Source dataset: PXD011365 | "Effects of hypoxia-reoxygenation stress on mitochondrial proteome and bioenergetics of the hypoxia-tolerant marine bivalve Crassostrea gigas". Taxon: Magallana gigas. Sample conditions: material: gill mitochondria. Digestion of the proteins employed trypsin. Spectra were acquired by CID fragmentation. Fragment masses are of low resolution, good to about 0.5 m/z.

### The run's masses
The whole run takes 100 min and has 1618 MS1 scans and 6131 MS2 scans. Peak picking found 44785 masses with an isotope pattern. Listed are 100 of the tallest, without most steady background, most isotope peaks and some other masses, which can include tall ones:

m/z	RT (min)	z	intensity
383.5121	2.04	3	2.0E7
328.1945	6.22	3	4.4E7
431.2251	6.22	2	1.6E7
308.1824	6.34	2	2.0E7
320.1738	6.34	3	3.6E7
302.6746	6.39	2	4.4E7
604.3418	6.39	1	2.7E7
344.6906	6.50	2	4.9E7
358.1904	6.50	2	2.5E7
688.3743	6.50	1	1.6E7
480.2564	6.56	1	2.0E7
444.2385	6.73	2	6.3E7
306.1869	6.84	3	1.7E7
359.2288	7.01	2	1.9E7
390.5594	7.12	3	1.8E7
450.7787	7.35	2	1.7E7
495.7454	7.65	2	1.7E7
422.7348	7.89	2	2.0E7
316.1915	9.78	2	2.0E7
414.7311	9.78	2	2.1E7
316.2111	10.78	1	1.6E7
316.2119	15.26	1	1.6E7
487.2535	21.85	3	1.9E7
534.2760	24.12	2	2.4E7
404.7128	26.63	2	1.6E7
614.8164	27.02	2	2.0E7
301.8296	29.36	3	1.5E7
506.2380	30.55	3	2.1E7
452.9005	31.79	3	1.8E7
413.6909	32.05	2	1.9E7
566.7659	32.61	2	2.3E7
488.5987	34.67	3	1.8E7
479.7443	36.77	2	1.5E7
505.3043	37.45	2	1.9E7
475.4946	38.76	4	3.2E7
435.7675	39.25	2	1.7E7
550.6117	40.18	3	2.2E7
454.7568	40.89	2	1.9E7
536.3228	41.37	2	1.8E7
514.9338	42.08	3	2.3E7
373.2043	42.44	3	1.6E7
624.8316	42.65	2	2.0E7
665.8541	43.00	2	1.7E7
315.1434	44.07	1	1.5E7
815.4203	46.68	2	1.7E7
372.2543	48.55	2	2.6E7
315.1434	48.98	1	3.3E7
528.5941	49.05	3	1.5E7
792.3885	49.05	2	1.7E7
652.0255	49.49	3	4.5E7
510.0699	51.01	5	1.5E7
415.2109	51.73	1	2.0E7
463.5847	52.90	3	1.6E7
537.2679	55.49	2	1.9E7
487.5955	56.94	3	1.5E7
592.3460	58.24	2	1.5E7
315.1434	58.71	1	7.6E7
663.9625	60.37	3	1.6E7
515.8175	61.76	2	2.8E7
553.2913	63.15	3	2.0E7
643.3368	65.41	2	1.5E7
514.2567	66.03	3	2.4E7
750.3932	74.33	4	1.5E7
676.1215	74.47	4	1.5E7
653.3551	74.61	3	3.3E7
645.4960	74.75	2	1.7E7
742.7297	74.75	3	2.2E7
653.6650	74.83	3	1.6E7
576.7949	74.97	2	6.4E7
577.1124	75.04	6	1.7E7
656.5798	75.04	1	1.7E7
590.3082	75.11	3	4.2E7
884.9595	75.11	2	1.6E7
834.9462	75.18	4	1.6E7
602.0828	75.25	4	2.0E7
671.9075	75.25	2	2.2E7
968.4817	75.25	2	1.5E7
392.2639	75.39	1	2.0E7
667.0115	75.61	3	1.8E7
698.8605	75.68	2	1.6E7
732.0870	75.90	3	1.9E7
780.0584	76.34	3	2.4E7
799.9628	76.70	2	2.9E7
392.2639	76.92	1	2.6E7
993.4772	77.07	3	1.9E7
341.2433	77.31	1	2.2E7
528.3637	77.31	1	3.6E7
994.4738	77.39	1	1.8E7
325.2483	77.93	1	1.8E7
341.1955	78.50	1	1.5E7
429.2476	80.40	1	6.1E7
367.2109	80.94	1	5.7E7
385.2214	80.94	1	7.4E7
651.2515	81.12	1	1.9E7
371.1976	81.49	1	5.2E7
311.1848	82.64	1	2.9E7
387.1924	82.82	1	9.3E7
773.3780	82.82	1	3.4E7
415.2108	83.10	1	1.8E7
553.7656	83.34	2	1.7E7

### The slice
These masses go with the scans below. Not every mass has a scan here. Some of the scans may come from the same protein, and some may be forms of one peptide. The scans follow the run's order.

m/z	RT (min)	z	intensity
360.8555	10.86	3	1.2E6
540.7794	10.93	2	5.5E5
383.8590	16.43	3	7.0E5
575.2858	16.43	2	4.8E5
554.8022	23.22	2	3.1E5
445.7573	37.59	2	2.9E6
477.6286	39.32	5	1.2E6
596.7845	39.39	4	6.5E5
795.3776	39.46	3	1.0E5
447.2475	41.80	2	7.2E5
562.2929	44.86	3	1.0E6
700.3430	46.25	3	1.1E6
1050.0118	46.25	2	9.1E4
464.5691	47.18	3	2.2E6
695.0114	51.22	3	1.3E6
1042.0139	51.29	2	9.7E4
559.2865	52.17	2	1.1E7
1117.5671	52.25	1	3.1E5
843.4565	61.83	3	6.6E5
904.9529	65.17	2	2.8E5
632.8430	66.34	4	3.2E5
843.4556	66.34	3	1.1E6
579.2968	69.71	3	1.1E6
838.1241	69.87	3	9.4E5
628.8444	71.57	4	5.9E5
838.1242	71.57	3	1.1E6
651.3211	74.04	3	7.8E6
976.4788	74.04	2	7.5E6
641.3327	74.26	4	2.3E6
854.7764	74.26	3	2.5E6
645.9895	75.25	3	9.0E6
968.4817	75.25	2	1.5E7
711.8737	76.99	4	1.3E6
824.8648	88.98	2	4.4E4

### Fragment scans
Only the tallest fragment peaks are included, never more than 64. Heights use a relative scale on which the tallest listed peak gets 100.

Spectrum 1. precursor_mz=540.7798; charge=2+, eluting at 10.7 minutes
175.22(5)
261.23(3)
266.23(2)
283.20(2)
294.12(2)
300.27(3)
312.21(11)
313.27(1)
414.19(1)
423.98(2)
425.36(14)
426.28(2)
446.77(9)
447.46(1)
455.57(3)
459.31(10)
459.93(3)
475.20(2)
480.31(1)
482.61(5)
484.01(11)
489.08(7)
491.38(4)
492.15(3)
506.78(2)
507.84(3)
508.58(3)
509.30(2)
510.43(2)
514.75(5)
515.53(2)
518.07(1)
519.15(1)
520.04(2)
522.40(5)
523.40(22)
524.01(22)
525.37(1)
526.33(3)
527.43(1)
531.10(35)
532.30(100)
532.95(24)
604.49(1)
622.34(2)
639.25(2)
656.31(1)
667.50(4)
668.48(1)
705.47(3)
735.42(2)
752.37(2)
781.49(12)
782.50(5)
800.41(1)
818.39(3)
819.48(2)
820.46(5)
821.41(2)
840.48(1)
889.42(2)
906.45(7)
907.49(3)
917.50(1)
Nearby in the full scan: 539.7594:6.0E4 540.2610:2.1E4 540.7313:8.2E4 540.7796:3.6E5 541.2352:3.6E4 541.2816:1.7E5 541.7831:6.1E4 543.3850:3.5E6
Peptide candidates:
1. NGQNEIIHR, probability 99%
From: Glycine cleavage system P protein (A0A8W8JE63, Magallana gigas)
Fragment matches: y1 175.22, y2 312.21, y3 425.36, y5 667.50, y6 781.49, y8^2+ 484.01, b3 300.27, b8 906.45, b5-NH3 526.33, b7-NH3 752.37, y3 iso1 426.28, b5-NH3 iso1 527.43, y5 iso1 668.48, y6 iso1 782.50, b8 iso1 907.49

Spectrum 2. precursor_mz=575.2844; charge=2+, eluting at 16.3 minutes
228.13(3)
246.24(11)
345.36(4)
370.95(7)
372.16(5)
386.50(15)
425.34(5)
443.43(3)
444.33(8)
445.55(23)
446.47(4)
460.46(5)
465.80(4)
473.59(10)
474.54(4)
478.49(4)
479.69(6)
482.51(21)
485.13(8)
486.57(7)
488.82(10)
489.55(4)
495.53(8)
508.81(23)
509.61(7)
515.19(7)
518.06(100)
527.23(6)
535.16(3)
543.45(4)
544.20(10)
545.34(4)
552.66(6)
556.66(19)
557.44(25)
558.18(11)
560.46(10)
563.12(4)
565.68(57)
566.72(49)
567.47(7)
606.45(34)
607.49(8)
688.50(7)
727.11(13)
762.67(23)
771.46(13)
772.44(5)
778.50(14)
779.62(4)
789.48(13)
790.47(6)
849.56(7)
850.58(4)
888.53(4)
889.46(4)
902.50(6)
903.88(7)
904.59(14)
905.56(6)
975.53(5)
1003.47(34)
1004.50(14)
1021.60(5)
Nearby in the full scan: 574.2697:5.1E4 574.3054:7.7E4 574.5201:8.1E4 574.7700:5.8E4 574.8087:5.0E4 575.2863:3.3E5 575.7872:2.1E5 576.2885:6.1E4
Peptide candidates:
1. DANAGDRGFVK, probability 99%
From: Uncharacterized protein (CGI_10017178, K1QFW9, Magallana gigas)
Fragment matches: y2 246.24, y5 606.45, y7 778.50, y8 849.56, y8^2+ 425.34, y9^2+ 482.51, y10^2+ 518.06, b4 372.16, b6 544.20, b9 904.59, b10 1003.47, y10-H2O^2+ 508.81, b6-NH3 527.23, a10 975.53, b6 iso1 545.34, y5 iso1 607.49, y7 iso1 779.62, y8 iso1 850.58, b9 iso1 905.56, b10 iso1 1004.50

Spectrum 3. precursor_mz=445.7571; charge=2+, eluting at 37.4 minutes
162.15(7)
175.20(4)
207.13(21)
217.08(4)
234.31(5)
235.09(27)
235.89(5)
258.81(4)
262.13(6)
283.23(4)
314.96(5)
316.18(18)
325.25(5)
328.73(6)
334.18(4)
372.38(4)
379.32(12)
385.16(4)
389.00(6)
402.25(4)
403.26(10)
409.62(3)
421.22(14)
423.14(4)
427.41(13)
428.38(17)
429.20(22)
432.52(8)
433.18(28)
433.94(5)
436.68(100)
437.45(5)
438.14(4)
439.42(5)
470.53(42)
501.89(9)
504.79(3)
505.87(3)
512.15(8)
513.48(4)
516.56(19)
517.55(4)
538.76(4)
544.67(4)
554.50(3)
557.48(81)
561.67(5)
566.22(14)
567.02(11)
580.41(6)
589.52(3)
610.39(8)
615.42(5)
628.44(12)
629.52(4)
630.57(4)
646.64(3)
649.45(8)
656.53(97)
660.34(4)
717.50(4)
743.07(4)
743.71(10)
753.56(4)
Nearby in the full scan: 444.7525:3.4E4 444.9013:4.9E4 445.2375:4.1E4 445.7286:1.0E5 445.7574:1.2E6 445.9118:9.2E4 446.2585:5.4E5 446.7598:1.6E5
Peptide candidates:
1. FSVSPVVR, probability 80%
From: Uncharacterized protein (CGI_10017178, K1QFW9, Magallana gigas), if the peptide is right
Fragment matches: y1 175.20, y4 470.53, y5 557.48, y6 656.53, y7 743.71, b2 235.09, b3 334.18, b4 421.22, b3-H2O 316.18, b4-H2O 403.26, a2 207.13, prec-H2O^2+ 436.68

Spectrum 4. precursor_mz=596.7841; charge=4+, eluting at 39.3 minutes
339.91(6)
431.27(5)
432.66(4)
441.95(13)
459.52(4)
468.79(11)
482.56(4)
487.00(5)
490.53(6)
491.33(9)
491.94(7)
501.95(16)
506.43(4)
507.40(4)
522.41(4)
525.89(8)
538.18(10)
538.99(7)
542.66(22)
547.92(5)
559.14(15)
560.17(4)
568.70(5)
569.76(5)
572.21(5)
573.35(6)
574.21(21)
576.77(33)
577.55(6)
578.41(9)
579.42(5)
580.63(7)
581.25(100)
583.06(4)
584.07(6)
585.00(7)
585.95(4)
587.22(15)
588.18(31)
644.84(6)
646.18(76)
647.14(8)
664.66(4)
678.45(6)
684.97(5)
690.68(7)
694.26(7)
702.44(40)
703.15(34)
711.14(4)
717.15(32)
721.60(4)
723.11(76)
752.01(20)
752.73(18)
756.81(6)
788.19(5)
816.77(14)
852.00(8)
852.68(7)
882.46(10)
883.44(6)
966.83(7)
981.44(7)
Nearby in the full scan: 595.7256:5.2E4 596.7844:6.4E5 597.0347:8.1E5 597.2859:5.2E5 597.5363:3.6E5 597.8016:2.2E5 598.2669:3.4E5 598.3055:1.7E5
Peptide candidates:
1. M[+15.9949]APHTQAEVLSSHWDRPYSR, probability 99%
From: Glycine cleavage system P protein (A0A8W8JE63, Magallana gigas)
Fragment matches: y4 522.41, y5 678.45, y10^2+ 646.18, y11^2+ 702.44, y11^3+ 468.79, y12^2+ 752.01, y12^3+ 501.95, y13^2+ 816.77, y14^2+ 852.00, y18^3+ 723.11, b8 882.46, b8^2+ 441.95, b9 981.44, b9^2+ 491.33, b10^2+ 547.92, b13^2+ 703.15, b8 iso1 883.44

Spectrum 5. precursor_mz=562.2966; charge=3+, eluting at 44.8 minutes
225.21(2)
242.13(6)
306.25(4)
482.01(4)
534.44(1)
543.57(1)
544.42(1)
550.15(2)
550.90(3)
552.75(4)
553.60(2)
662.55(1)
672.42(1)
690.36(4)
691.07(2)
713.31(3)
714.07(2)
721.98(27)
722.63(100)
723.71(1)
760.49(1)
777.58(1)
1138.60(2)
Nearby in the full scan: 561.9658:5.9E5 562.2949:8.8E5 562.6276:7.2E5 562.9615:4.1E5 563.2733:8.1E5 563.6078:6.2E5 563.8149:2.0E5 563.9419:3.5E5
Peptide candidates:
1. IQPINVDKN[+0.9840]GAIDMR, probability 80%
From: Glycine cleavage system P protein (A0A8W8JE63, Magallana gigas), if the peptide is right
Fragment matches: y2 306.25, y4 534.44, y7 777.58, y13^2+ 722.63, y13^3+ 482.01, b2 242.13, b13^2+ 690.36, b2-NH3 225.21

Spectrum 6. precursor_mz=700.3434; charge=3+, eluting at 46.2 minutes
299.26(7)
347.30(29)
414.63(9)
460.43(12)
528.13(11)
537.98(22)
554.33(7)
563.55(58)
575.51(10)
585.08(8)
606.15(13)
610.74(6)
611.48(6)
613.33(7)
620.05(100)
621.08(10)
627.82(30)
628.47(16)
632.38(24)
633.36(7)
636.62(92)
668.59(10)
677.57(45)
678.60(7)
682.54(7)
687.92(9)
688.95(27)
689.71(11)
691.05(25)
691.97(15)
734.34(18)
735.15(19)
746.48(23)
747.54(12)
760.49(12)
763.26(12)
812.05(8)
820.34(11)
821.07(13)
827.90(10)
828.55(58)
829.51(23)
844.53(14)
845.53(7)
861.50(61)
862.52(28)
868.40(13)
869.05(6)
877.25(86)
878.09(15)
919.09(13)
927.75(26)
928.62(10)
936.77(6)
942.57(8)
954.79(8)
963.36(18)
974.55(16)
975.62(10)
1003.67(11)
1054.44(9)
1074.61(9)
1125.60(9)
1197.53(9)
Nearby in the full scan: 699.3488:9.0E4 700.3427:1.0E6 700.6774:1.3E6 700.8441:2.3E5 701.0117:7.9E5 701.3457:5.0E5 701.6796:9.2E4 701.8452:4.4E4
Peptide candidates:
1. ARPM[+15.9949]ADGLPEAIDNGDITAR, probability 99%
From: Uncharacterized protein (CGI_10017178, K1QFW9, Magallana gigas)
Fragment matches: y3 347.30, y4 460.43, y5 575.51, y6 632.38, y7 746.48, y8 861.50, y9 974.55, y12^2+ 636.62, y18^2+ 936.77, b8 828.55, b10 1054.44, b10^2+ 528.13, b11 1125.60, b11^2+ 563.55, b12^2+ 620.05, b13^2+ 677.57, b14^2+ 734.34, b15^2+ 763.26, b16^2+ 820.34, b17^2+ 877.25, b19^2+ 963.36, b11-H2O^2+ 554.33, b13-H2O^2+ 668.59, b18^2+ or y18-H2O^2+ 927.75, y6 iso1 633.36, y7 iso1 747.54, b8 iso1 829.51, y8 iso1 862.52, y9 iso1 975.62

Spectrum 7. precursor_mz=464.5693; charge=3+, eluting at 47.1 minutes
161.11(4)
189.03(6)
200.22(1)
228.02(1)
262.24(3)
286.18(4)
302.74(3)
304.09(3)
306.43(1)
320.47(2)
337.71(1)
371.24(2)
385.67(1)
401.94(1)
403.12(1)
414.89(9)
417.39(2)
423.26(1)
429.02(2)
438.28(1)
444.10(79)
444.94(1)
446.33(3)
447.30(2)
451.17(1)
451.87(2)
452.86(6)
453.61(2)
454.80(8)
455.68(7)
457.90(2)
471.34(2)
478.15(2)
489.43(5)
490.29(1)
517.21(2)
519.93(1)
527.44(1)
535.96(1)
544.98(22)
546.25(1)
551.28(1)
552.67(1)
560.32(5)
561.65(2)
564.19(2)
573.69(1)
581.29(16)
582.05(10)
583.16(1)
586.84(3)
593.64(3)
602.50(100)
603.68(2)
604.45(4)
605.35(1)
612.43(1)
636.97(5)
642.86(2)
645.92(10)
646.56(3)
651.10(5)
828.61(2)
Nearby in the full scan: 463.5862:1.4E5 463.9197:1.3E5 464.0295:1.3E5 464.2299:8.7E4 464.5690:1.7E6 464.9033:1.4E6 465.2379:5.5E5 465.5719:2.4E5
Peptide candidates:
1. TSDFLSHPVFNK, probability 99%
From: Glycine cleavage system P protein (A0A8W8JE63, Magallana gigas)
Fragment matches: y5 604.45, y5^2+ 302.74, y6^2+ 371.24, y7^2+ 414.89, y8^2+ 471.34, y9^2+ 544.98, y10^2+ 602.50, y11^2+ 645.92, b2 189.03, b3 304.09, b6 651.10, b3-H2O 286.18, a2 161.11, y5 iso1 605.35

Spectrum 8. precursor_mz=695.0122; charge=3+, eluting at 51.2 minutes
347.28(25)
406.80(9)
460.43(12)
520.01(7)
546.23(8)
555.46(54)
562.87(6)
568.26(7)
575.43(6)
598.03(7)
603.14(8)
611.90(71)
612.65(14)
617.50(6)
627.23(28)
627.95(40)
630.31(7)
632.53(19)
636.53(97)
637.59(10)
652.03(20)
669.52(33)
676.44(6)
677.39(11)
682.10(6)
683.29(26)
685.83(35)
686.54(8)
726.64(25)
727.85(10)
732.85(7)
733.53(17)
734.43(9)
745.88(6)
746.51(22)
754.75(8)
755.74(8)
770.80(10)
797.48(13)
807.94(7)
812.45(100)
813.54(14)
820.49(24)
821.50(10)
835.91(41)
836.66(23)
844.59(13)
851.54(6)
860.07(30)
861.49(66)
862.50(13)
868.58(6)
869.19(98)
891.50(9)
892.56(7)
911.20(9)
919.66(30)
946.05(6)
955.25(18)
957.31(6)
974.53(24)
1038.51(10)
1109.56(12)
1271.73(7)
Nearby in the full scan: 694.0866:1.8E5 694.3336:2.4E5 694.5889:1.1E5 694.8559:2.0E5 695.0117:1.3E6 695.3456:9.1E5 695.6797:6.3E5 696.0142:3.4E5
Against scan 6, this peptide measures about 15.99 Da lighter. Shared peaks include scan 6's y3, y4, y5, y6, y7, y8, y9 and y12^2+. Moved by the same mass, divided by the ion's charge: that scan's b10 to 1038.51, b10^2+ to 520.01, b11 to 1109.56, b11^2+ to 555.46, b12^2+ to 611.90.
Peptide candidates:
1. ARPMADGLPEAIDNGDITAR, probability 99%
From: Uncharacterized protein (CGI_10017178, K1QFW9, Magallana gigas)
Fragment matches: y3 347.28, y4 460.43, y5 575.43, y6 632.53, y7 746.51, y8 861.49, y9 974.53, y12 1271.73, y12^2+ 636.53, b8^2+ 406.80, b10 1038.51, b10^2+ 520.01, b11 1109.56, b11^2+ 555.46, b12^2+ 611.90, b13^2+ 669.52, b14^2+ 726.64, b15^2+ 754.75, b17^2+ 869.19, b18^2+ 919.66, b19^2+ 955.25, b9-H2O 891.50, b15-H2O^2+ 745.88, b17-H2O^2+ 860.07, b19-H2O^2+ 946.05, b8 or b16^2+ 812.45, y8 iso1 862.50

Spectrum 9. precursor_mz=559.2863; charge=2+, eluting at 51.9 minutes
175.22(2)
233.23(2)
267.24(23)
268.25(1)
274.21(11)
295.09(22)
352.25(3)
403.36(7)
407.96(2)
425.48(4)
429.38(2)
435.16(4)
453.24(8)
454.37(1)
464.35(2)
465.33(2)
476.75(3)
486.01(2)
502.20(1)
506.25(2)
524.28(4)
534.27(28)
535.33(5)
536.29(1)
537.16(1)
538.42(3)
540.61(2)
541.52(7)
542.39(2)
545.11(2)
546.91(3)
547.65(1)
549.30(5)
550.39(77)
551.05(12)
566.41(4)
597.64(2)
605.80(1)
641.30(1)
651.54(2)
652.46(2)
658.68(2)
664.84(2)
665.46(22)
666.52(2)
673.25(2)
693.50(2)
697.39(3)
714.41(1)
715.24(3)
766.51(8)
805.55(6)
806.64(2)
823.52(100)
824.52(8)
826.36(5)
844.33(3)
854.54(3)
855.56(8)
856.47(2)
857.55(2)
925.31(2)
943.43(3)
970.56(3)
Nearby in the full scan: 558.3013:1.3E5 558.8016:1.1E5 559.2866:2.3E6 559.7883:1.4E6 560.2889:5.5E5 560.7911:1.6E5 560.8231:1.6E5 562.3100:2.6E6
Peptide candidates:
1. FFGTVYEVR, probability 99%
From: Propionyl-CoA carboxylase alpha chain, mitochondrial (A0A8W8IXM5, Magallana gigas)
Fragment matches: y1 175.22, y2 274.21, y3 403.36, y4 566.41, y5 665.46, y6 766.51, y7 823.52, y8 970.56, b2 295.09, b3 352.25, b4 453.24, b6 715.24, b7 844.33, b8 943.43, y4-NH3 549.30, y7-H2O 805.55, b4-H2O 435.16, b5-H2O 534.27, b6-H2O 697.39, b7-H2O 826.36, a2 267.24, prec-H2O^2+ 550.39, b4 iso1 454.37, b5-H2O iso1 535.33, y5 iso1 666.52, y7-H2O iso1 806.64, y7 iso1 824.52

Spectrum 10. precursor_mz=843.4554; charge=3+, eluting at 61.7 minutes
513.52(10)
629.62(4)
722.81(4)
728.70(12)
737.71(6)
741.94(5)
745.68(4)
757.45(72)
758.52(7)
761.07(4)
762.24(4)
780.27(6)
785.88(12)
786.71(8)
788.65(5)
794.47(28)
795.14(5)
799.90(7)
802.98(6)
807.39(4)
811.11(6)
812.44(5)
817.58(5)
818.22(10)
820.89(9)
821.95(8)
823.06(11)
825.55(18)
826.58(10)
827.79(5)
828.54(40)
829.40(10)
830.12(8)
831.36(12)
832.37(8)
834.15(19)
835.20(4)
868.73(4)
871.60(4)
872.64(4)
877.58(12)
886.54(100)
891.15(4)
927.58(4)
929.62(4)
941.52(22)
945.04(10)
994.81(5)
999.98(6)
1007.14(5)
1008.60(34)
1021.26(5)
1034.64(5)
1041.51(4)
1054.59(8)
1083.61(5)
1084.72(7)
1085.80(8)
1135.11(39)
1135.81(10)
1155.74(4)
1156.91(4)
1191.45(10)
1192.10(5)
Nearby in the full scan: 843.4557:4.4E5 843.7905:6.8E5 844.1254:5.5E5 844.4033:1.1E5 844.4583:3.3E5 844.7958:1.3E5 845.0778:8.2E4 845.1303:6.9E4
Peptide candidates:
1. LMPVKQEVDM[+15.9949]SSLILAPM[+15.9949]PGVLK, probability 75%
2. LM[+15.9949]PVKQEVDMSSLILAPM[+15.9949]PGVLK, probability 15%
The site of the modification is ambiguous.
From: Propionyl-CoA carboxylase alpha chain, mitochondrial (A0A8W8IXM5, Magallana gigas)
Fragment matches (top candidate): y5 513.52, y7 757.45, y8 828.54, y9 941.52, y10 1054.59, b14^2+ 794.47, b16^2+ 886.54, b18^2+ 1008.60, b21^2+ 1135.11, b16-H2O^2+ 877.58, y7 iso1 758.52, y8 iso1 829.40

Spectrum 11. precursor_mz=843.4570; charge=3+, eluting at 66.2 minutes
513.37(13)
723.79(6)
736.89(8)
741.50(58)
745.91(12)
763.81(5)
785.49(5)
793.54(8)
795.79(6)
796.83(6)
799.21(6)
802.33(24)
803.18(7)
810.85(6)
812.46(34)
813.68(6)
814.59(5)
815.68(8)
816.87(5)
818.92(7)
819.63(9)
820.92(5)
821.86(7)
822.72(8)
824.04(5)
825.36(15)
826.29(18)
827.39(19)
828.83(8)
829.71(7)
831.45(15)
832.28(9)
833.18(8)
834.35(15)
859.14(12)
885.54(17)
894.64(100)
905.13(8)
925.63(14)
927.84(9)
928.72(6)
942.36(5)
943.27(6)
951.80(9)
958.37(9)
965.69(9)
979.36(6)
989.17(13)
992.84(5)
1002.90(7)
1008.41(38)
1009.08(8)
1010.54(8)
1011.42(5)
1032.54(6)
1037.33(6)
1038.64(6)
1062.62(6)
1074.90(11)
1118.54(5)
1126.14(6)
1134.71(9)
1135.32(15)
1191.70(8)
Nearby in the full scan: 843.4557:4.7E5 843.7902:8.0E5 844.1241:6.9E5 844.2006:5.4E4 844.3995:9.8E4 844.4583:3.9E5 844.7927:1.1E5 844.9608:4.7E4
Peptide candidates:
1. LM[+15.9949]PVKQEVDM[+15.9949]SSLILAPMPGVLK, probability 90%
From: Propionyl-CoA carboxylase alpha chain, mitochondrial (A0A8W8IXM5, Magallana gigas)
Fragment matches: y5 513.37, y7 741.50, y8 812.46, y9 925.63, b13^2+ 745.91, b14^2+ 802.33, b15^2+ 859.14, b16^2+ 894.64, b17^2+ 943.27, b18^2+ 1008.41, b21^2+ 1135.32, b22^2+ 1191.70, b7-NH3 825.36, b16-H2O^2+ 885.54, y14^2+ or b13-H2O^2+ 736.89, y21^2+ or y11-NH3 1134.71

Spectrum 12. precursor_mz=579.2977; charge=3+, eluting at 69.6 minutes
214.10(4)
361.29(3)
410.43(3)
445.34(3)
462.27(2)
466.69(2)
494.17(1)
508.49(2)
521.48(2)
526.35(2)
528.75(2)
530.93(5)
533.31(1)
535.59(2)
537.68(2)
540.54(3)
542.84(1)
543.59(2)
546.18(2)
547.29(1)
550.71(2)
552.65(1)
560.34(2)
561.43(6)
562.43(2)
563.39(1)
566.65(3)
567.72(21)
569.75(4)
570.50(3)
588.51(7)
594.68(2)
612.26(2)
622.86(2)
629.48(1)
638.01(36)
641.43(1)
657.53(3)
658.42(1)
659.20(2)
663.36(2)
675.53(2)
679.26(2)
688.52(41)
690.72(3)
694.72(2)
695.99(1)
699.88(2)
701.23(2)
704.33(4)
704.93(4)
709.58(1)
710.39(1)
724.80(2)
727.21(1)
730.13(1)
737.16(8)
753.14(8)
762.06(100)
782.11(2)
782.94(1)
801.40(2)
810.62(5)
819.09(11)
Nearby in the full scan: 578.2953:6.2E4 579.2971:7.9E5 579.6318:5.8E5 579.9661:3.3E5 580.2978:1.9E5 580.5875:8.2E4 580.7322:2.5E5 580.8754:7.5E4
Peptide candidates:
1. VNFTVDQIREIMDR, probability 99%
From: Uncharacterized protein (CGI_10017178, K1QFW9, Magallana gigas)
Fragment matches: y7^2+ 466.69, y8^2+ 530.93, y9^2+ 588.51, y10^2+ 638.01, y11^2+ 688.52, y12^2+ 762.06, y13^2+ 819.09, b2 214.10, b3 361.29, b5 561.43, y6-H2O 801.40, y12-H2O^2+ 753.14, b4-NH3 445.34, b5 iso1 562.43

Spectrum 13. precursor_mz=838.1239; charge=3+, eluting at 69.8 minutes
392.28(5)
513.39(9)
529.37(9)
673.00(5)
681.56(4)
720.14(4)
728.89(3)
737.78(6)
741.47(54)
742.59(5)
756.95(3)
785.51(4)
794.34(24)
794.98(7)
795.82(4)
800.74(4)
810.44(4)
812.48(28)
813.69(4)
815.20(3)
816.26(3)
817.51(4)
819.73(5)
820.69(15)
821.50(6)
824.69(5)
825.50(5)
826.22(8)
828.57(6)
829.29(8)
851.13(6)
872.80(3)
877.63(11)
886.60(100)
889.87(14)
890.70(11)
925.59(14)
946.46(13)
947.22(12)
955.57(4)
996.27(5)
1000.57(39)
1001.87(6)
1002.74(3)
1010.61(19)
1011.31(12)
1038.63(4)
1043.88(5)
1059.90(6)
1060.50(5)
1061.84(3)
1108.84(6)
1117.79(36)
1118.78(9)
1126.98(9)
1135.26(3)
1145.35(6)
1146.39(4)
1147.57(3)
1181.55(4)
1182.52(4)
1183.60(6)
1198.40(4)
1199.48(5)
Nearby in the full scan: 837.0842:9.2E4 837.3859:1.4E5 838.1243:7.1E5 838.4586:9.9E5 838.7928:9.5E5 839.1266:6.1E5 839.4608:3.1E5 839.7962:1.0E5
Against scan 11, the neutral mass is about 16.00 Da lighter. The peaks in common include scan 11's y5, y7, y8 and y9. Shifted by that mass, divided by the ion's charge: scan 11's b15^2+ to 851.13, b16^2+ to 886.60, b18^2+ to 1000.57.
Peptide candidates:
1. LM[+15.9949]PVKQEVDMSSLILAPMPGVLK, probability 60%
2. LMPVKQEVDM[+15.9949]SSLILAPMPGVLK, probability 30%
The site of the modification is ambiguous.
From: Propionyl-CoA carboxylase alpha chain, mitochondrial (A0A8W8IXM5, Magallana gigas)
Fragment matches (top candidate): y5 513.39, y7 741.47, y8 812.48, y9 925.59, b12^2+ 681.56, b15^2+ 851.13, b16^2+ 886.60, b18^2+ 1000.57, y21-H2O^2+ 1117.79, b16-H2O^2+ 877.63, b14^2+ or y8-H2O 794.34, y21^2+ or b21^2+ 1126.98, y7 iso1 742.59

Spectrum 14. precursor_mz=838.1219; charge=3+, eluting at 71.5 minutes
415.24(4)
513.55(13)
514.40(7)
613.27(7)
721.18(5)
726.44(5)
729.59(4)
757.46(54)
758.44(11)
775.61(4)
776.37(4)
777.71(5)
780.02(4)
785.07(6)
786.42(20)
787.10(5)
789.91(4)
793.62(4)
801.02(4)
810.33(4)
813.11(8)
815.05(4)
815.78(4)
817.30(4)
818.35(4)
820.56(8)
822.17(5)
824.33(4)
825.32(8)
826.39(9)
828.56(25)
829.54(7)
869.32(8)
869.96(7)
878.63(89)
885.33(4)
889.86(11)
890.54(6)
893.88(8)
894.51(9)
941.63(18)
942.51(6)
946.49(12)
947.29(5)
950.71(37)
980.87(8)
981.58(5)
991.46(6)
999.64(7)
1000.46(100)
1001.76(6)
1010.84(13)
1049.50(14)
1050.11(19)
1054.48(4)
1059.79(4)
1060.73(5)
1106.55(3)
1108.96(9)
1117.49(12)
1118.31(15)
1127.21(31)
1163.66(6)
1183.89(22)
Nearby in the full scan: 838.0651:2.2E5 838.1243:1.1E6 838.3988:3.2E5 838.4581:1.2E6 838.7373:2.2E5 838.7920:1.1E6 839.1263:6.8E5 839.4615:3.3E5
Compared with scan 11, this peptide measures about 16.01 Da lighter. Shared peaks include that scan's y5. Moved by the same mass, divided by the ion's charge: scan 11's b18^2+ to 1000.46, b21^2+ to 1127.21, b22^2+ to 1183.89.
Peptide candidates:
1. LMPVKQEVDMSSLILAPM[+15.9949]PGVLK, probability 90%
From: Propionyl-CoA carboxylase alpha chain, mitochondrial (A0A8W8IXM5, Magallana gigas)
Fragment matches: y5 513.55, y7 757.46, y8 828.56, y9 941.63, b7 826.39, b14^2+ 786.42, b16^2+ 878.63, b18^2+ 1000.46, b19^2+ 1049.50, b21^2+ 1127.21, b22^2+ 1183.89, b21-H2O^2+ 1118.31, y7 iso1 758.44, y8 iso1 829.54, y9 iso1 942.51

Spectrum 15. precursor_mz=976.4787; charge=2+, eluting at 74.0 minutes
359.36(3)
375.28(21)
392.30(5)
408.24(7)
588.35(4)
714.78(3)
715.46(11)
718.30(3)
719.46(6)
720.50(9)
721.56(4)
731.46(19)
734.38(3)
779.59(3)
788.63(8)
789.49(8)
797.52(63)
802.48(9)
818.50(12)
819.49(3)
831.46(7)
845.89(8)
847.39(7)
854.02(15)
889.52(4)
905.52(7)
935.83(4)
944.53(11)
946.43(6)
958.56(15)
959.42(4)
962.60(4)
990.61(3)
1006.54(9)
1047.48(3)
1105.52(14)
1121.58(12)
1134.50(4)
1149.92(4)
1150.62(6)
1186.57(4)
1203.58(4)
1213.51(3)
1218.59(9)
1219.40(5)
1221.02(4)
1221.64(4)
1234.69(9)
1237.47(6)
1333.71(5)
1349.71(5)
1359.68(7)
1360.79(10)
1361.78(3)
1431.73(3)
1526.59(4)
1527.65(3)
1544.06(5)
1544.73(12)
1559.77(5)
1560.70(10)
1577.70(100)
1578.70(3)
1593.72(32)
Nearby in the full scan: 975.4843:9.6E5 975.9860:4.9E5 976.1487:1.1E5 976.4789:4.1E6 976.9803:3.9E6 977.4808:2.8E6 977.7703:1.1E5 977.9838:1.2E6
Peptide candidates:
1. MNIPFDLDTSSPLINM[+15.9949]K, probability 99%
From: Propionyl-CoA carboxylase alpha chain, mitochondrial (A0A8W8IXM5, Magallana gigas)
Fragment matches: y3 408.24, y6 731.46, y7 818.50, y8 905.52, y9 1006.54, y10 1121.58, y11 1234.69, y12 1349.71, y14 1593.72, y14^2+ 797.52, y15^2+ 854.02, b6 718.30, b7 831.46, b8 946.43, b9 1047.48, b10 1134.50, b11 1221.64, b13 1431.73, b14 1544.73, b11-H2O 1203.58, y7 iso1 819.49

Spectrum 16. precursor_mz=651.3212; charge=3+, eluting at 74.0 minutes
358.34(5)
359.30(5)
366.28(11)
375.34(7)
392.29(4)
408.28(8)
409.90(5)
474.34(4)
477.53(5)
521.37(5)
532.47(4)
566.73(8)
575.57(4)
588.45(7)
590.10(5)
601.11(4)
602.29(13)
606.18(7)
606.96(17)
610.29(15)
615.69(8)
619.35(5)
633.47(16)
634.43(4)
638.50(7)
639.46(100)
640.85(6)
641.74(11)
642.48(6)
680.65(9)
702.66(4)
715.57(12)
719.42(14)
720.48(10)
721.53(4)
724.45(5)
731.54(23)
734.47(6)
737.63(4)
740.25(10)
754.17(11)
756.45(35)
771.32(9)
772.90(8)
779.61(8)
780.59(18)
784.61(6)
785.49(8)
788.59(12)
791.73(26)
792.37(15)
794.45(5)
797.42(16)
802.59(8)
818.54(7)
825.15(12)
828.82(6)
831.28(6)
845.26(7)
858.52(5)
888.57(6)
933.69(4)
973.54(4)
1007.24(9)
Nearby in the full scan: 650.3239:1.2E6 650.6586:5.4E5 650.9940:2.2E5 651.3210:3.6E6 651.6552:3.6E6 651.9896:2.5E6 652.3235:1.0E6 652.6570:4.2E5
The same neutral mass as scan 15, in a different charge state and at about the same time. Recurring here: scan 15's b7, y3, y6, y7 and y14^2+.
Peptide candidates:
1. MNIPFDLDTSSPLINM[+15.9949]K, probability 85%
2. M[+15.9949]NIPFDLDTSSPLINMK, probability 5%
The site of the modification is ambiguous.
From: Propionyl-CoA carboxylase alpha chain, mitochondrial (A0A8W8IXM5, Magallana gigas)
Fragment matches (top candidate): y3 408.28, y4 521.37, y6 731.54, y6^2+ 366.28, y7 818.54, y14^2+ 797.42, b3 359.30, b7 831.28, b14^2+ 772.90, y14-H2O^2+ 788.59, b11-H2O^2+ 602.29

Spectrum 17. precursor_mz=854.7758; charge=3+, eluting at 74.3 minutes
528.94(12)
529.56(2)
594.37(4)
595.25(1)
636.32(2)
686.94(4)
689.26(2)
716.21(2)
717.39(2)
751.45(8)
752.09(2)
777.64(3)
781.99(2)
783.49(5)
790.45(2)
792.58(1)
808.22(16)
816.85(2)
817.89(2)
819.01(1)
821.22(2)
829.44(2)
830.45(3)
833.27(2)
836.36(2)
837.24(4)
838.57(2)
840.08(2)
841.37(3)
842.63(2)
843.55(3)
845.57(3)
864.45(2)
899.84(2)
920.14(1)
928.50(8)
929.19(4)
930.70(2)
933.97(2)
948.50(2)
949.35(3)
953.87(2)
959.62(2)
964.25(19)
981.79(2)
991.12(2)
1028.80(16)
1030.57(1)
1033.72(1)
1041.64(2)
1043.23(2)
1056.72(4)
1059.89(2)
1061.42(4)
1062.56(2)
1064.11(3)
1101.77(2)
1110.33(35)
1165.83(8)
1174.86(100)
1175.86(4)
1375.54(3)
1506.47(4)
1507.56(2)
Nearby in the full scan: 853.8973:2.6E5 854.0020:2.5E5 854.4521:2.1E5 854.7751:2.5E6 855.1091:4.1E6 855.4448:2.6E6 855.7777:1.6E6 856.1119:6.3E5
Peptide candidates:
1. TIEYEAQLIENAMPELQSNIKK, probability 99%
From: Malate dehydrogenase, mitochondrial (CGI_10015004, K1R4Z3, Magallana gigas)
Fragment matches: y6 717.39, y7 830.45, y8 959.62, y9^2+ 528.94, y10^2+ 594.37, y12^2+ 686.94, y13^2+ 751.45, y14^2+ 808.22, y16^2+ 928.50, y17^2+ 964.25, y18^2+ 1028.80, y19^2+ 1110.33, y20^2+ 1174.86, y20^3+ 783.49, y21^3+ 821.22, b5 636.32, b9 1061.42, b12 1375.54, b13 1506.47, b9 iso1 1062.56, b13 iso1 1507.56

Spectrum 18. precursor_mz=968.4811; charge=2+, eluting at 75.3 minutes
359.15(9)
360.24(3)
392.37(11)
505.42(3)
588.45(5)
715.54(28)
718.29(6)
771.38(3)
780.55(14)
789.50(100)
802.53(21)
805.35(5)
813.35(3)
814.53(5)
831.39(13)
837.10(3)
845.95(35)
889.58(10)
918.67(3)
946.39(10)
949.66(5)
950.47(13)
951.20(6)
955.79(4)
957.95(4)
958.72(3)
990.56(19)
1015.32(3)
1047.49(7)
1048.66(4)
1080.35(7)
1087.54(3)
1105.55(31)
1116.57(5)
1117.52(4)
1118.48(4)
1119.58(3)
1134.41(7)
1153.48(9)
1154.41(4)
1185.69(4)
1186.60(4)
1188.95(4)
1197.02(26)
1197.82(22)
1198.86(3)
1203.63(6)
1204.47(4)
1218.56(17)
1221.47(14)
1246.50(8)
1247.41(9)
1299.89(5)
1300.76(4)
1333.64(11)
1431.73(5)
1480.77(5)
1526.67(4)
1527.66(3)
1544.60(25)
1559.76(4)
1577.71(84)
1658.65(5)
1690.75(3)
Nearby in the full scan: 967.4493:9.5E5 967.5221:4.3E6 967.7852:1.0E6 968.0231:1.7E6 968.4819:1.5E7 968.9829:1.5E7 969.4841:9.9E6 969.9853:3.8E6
Compared with scan 16, the neutral mass is about 15.99 Da lighter. Shared peaks include that scan's b3 and b7. Shifted by that mass, divided by the ion's charge: that scan's y3 to 392.37, y4 to 505.42, y6 to 715.54, y7 to 802.53, y14^2+ to 789.50.
Peptide candidates:
1. MNIPFDLDTSSPLINMK, probability 99%
From: Propionyl-CoA carboxylase alpha chain, mitochondrial (A0A8W8IXM5, Magallana gigas)
Fragment matches: y3 392.37, y4 505.42, y6 715.54, y7 802.53, y8 889.58, y9 990.56, y10 1105.55, y11 1218.56, y12 1333.64, y13 1480.77, y14 1577.71, y14^2+ 789.50, y15 1690.75, y15^2+ 845.95, b3 359.15, b6 718.29, b7 831.39, b8 946.39, b9 1047.49, b10 1134.41, b11 1221.47, b13 1431.73, b14 1544.60, b15 1658.65, y10-H2O 1087.54, y14-H2O 1559.76, y14-H2O^2+ 780.55, b7-H2O 813.35, b7-NH3 814.53, b10-H2O 1116.57, b11-H2O 1203.63, b14-H2O 1526.67, b3 iso1 360.24, b9 iso1 1048.66

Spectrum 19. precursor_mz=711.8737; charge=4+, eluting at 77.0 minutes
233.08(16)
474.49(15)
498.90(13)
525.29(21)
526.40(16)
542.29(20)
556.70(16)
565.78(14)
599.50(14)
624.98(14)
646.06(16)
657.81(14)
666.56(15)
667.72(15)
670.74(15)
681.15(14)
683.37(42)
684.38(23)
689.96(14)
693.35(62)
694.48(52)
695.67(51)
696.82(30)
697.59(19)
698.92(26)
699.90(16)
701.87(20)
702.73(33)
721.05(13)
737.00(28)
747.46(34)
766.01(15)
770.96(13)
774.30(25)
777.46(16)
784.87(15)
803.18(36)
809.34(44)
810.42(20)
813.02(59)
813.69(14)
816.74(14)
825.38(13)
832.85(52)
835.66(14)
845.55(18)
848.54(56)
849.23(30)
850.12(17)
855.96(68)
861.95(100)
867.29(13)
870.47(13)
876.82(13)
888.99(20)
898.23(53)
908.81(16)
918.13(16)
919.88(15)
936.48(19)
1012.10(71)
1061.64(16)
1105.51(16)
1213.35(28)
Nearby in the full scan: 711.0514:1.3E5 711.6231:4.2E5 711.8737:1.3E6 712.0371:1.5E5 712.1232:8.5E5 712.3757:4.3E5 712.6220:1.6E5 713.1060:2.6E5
Peptide candidates:
1. M[+15.9949]LSASESVDLVAMAAVMYIKDKLVSR selected as M+1, probability 99%
From: Propionyl-CoA carboxylase alpha chain, mitochondrial (A0A8W8IXM5, Magallana gigas)
Fragment matches: y4 474.49, y7 845.55, y13^2+ 747.46, y13^3+ 498.90, y14^2+ 813.02, y15^2+ 848.54, y16^2+ 898.23, y18^2+ 1012.10, y19^2+ 1061.64, y20^2+ 1105.51, y22^2+ 1213.35, y22^3+ 809.34, y23^3+ 832.85, b9 936.48, a2 233.08, b17^2+ or y24^3+ 861.95

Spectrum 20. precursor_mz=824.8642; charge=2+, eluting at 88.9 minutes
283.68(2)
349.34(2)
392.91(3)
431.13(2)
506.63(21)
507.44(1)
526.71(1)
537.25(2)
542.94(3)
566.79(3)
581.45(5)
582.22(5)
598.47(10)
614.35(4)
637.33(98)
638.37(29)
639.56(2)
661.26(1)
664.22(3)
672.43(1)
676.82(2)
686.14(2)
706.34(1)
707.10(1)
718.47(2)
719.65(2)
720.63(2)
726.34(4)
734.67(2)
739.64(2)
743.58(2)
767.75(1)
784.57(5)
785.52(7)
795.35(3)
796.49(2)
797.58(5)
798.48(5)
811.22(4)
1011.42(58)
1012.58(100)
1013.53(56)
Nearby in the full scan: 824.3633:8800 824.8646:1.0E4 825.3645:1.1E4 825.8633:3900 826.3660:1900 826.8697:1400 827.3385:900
Peptide candidates: no peptide assigned

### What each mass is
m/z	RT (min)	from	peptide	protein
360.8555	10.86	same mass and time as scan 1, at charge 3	NGQNEIIHR	Glycine cleavage system P protein (A0A8W8JE63)
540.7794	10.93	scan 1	NGQNEIIHR	Glycine cleavage system P protein (A0A8W8JE63)
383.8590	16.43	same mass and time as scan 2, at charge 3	DANAGDRGFVK	Uncharacterized protein (K1QFW9)
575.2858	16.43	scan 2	DANAGDRGFVK	Uncharacterized protein (K1QFW9)
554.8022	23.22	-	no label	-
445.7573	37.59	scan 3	FSVSPVVR (uncertain)	Uncharacterized protein (K1QFW9), if the peptide is right
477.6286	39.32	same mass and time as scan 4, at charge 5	M[+15.9949]APHTQAEVLSSHWDRPYSR	Glycine cleavage system P protein (A0A8W8JE63)
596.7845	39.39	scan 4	M[+15.9949]APHTQAEVLSSHWDRPYSR	Glycine cleavage system P protein (A0A8W8JE63)
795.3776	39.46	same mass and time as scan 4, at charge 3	M[+15.9949]APHTQAEVLSSHWDRPYSR	Glycine cleavage system P protein (A0A8W8JE63)
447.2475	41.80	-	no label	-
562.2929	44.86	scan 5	IQPINVDKN[+0.9840]GAIDMR (uncertain)	Glycine cleavage system P protein (A0A8W8JE63), if the peptide is right
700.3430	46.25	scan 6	ARPM[+15.9949]ADGLPEAIDNGDITAR	Uncharacterized protein (K1QFW9)
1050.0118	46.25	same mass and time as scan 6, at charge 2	ARPM[+15.9949]ADGLPEAIDNGDITAR	Uncharacterized protein (K1QFW9)
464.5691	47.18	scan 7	TSDFLSHPVFNK	Glycine cleavage system P protein (A0A8W8JE63)
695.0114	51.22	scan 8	ARPMADGLPEAIDNGDITAR	Uncharacterized protein (K1QFW9)
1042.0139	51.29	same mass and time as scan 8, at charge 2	ARPMADGLPEAIDNGDITAR	Uncharacterized protein (K1QFW9)
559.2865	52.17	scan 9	FFGTVYEVR	Propionyl-CoA carboxylase alpha chain, mitochondrial (A0A8W8IXM5)
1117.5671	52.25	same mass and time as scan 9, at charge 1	FFGTVYEVR	Propionyl-CoA carboxylase alpha chain, mitochondrial (A0A8W8IXM5)
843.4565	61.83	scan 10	LMPVKQEVDM[+15.9949]SSLILAPM[+15.9949]PGVLK (site uncertain)	Propionyl-CoA carboxylase alpha chain, mitochondrial (A0A8W8IXM5)
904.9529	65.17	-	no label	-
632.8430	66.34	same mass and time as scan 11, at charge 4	LM[+15.9949]PVKQEVDM[+15.9949]SSLILAPMPGVLK	Propionyl-CoA carboxylase alpha chain, mitochondrial (A0A8W8IXM5)
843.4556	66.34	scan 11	LM[+15.9949]PVKQEVDM[+15.9949]SSLILAPMPGVLK	Propionyl-CoA carboxylase alpha chain, mitochondrial (A0A8W8IXM5)
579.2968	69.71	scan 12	VNFTVDQIREIMDR	Uncharacterized protein (K1QFW9)
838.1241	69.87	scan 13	LM[+15.9949]PVKQEVDMSSLILAPMPGVLK (site uncertain)	Propionyl-CoA carboxylase alpha chain, mitochondrial (A0A8W8IXM5)
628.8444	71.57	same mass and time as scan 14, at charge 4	LMPVKQEVDMSSLILAPM[+15.9949]PGVLK	Propionyl-CoA carboxylase alpha chain, mitochondrial (A0A8W8IXM5)
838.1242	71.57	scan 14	LMPVKQEVDMSSLILAPM[+15.9949]PGVLK	Propionyl-CoA carboxylase alpha chain, mitochondrial (A0A8W8IXM5)
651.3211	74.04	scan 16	MNIPFDLDTSSPLINM[+15.9949]K (site uncertain)	Propionyl-CoA carboxylase alpha chain, mitochondrial (A0A8W8IXM5)
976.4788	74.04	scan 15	MNIPFDLDTSSPLINM[+15.9949]K	Propionyl-CoA carboxylase alpha chain, mitochondrial (A0A8W8IXM5)
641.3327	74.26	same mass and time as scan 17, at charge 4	TIEYEAQLIENAMPELQSNIKK	Malate dehydrogenase, mitochondrial (K1R4Z3)
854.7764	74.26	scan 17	TIEYEAQLIENAMPELQSNIKK	Malate dehydrogenase, mitochondrial (K1R4Z3)
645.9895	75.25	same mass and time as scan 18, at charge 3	MNIPFDLDTSSPLINMK	Propionyl-CoA carboxylase alpha chain, mitochondrial (A0A8W8IXM5)
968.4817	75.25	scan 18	MNIPFDLDTSSPLINMK	Propionyl-CoA carboxylase alpha chain, mitochondrial (A0A8W8IXM5)
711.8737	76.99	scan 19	M[+15.9949]LSASESVDLVAMAAVMYIKDKLVSR selected as M+1	Propionyl-CoA carboxylase alpha chain, mitochondrial (A0A8W8IXM5)
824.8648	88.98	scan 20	no label	-

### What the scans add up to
- Scans 1, 4 and 7: 3 peptides of Glycine cleavage system P protein (A0A8W8JE63, Magallana gigas). These scans cover residues 432-440, 505-516 and 938-957 of its 1020 residues. Scan 5 may belong here too.
- Scans 2, 6, 8 and 12: 3 peptides of Uncharacterized protein (CGI_10017178, K1QFW9, Magallana gigas). These scans cover residues 11-24, 274-284 and 599-618 of its 851 residues. Scan 3 may belong here too.
- Scans 9, 10, 11, 13, 14, 15, 16, 18 and 19: 4 peptides of Propionyl-CoA carboxylase alpha chain, mitochondrial (A0A8W8IXM5, Magallana gigas). These scans cover residues 509-534, 583-599, 622-630 and 642-664 of its 721 residues.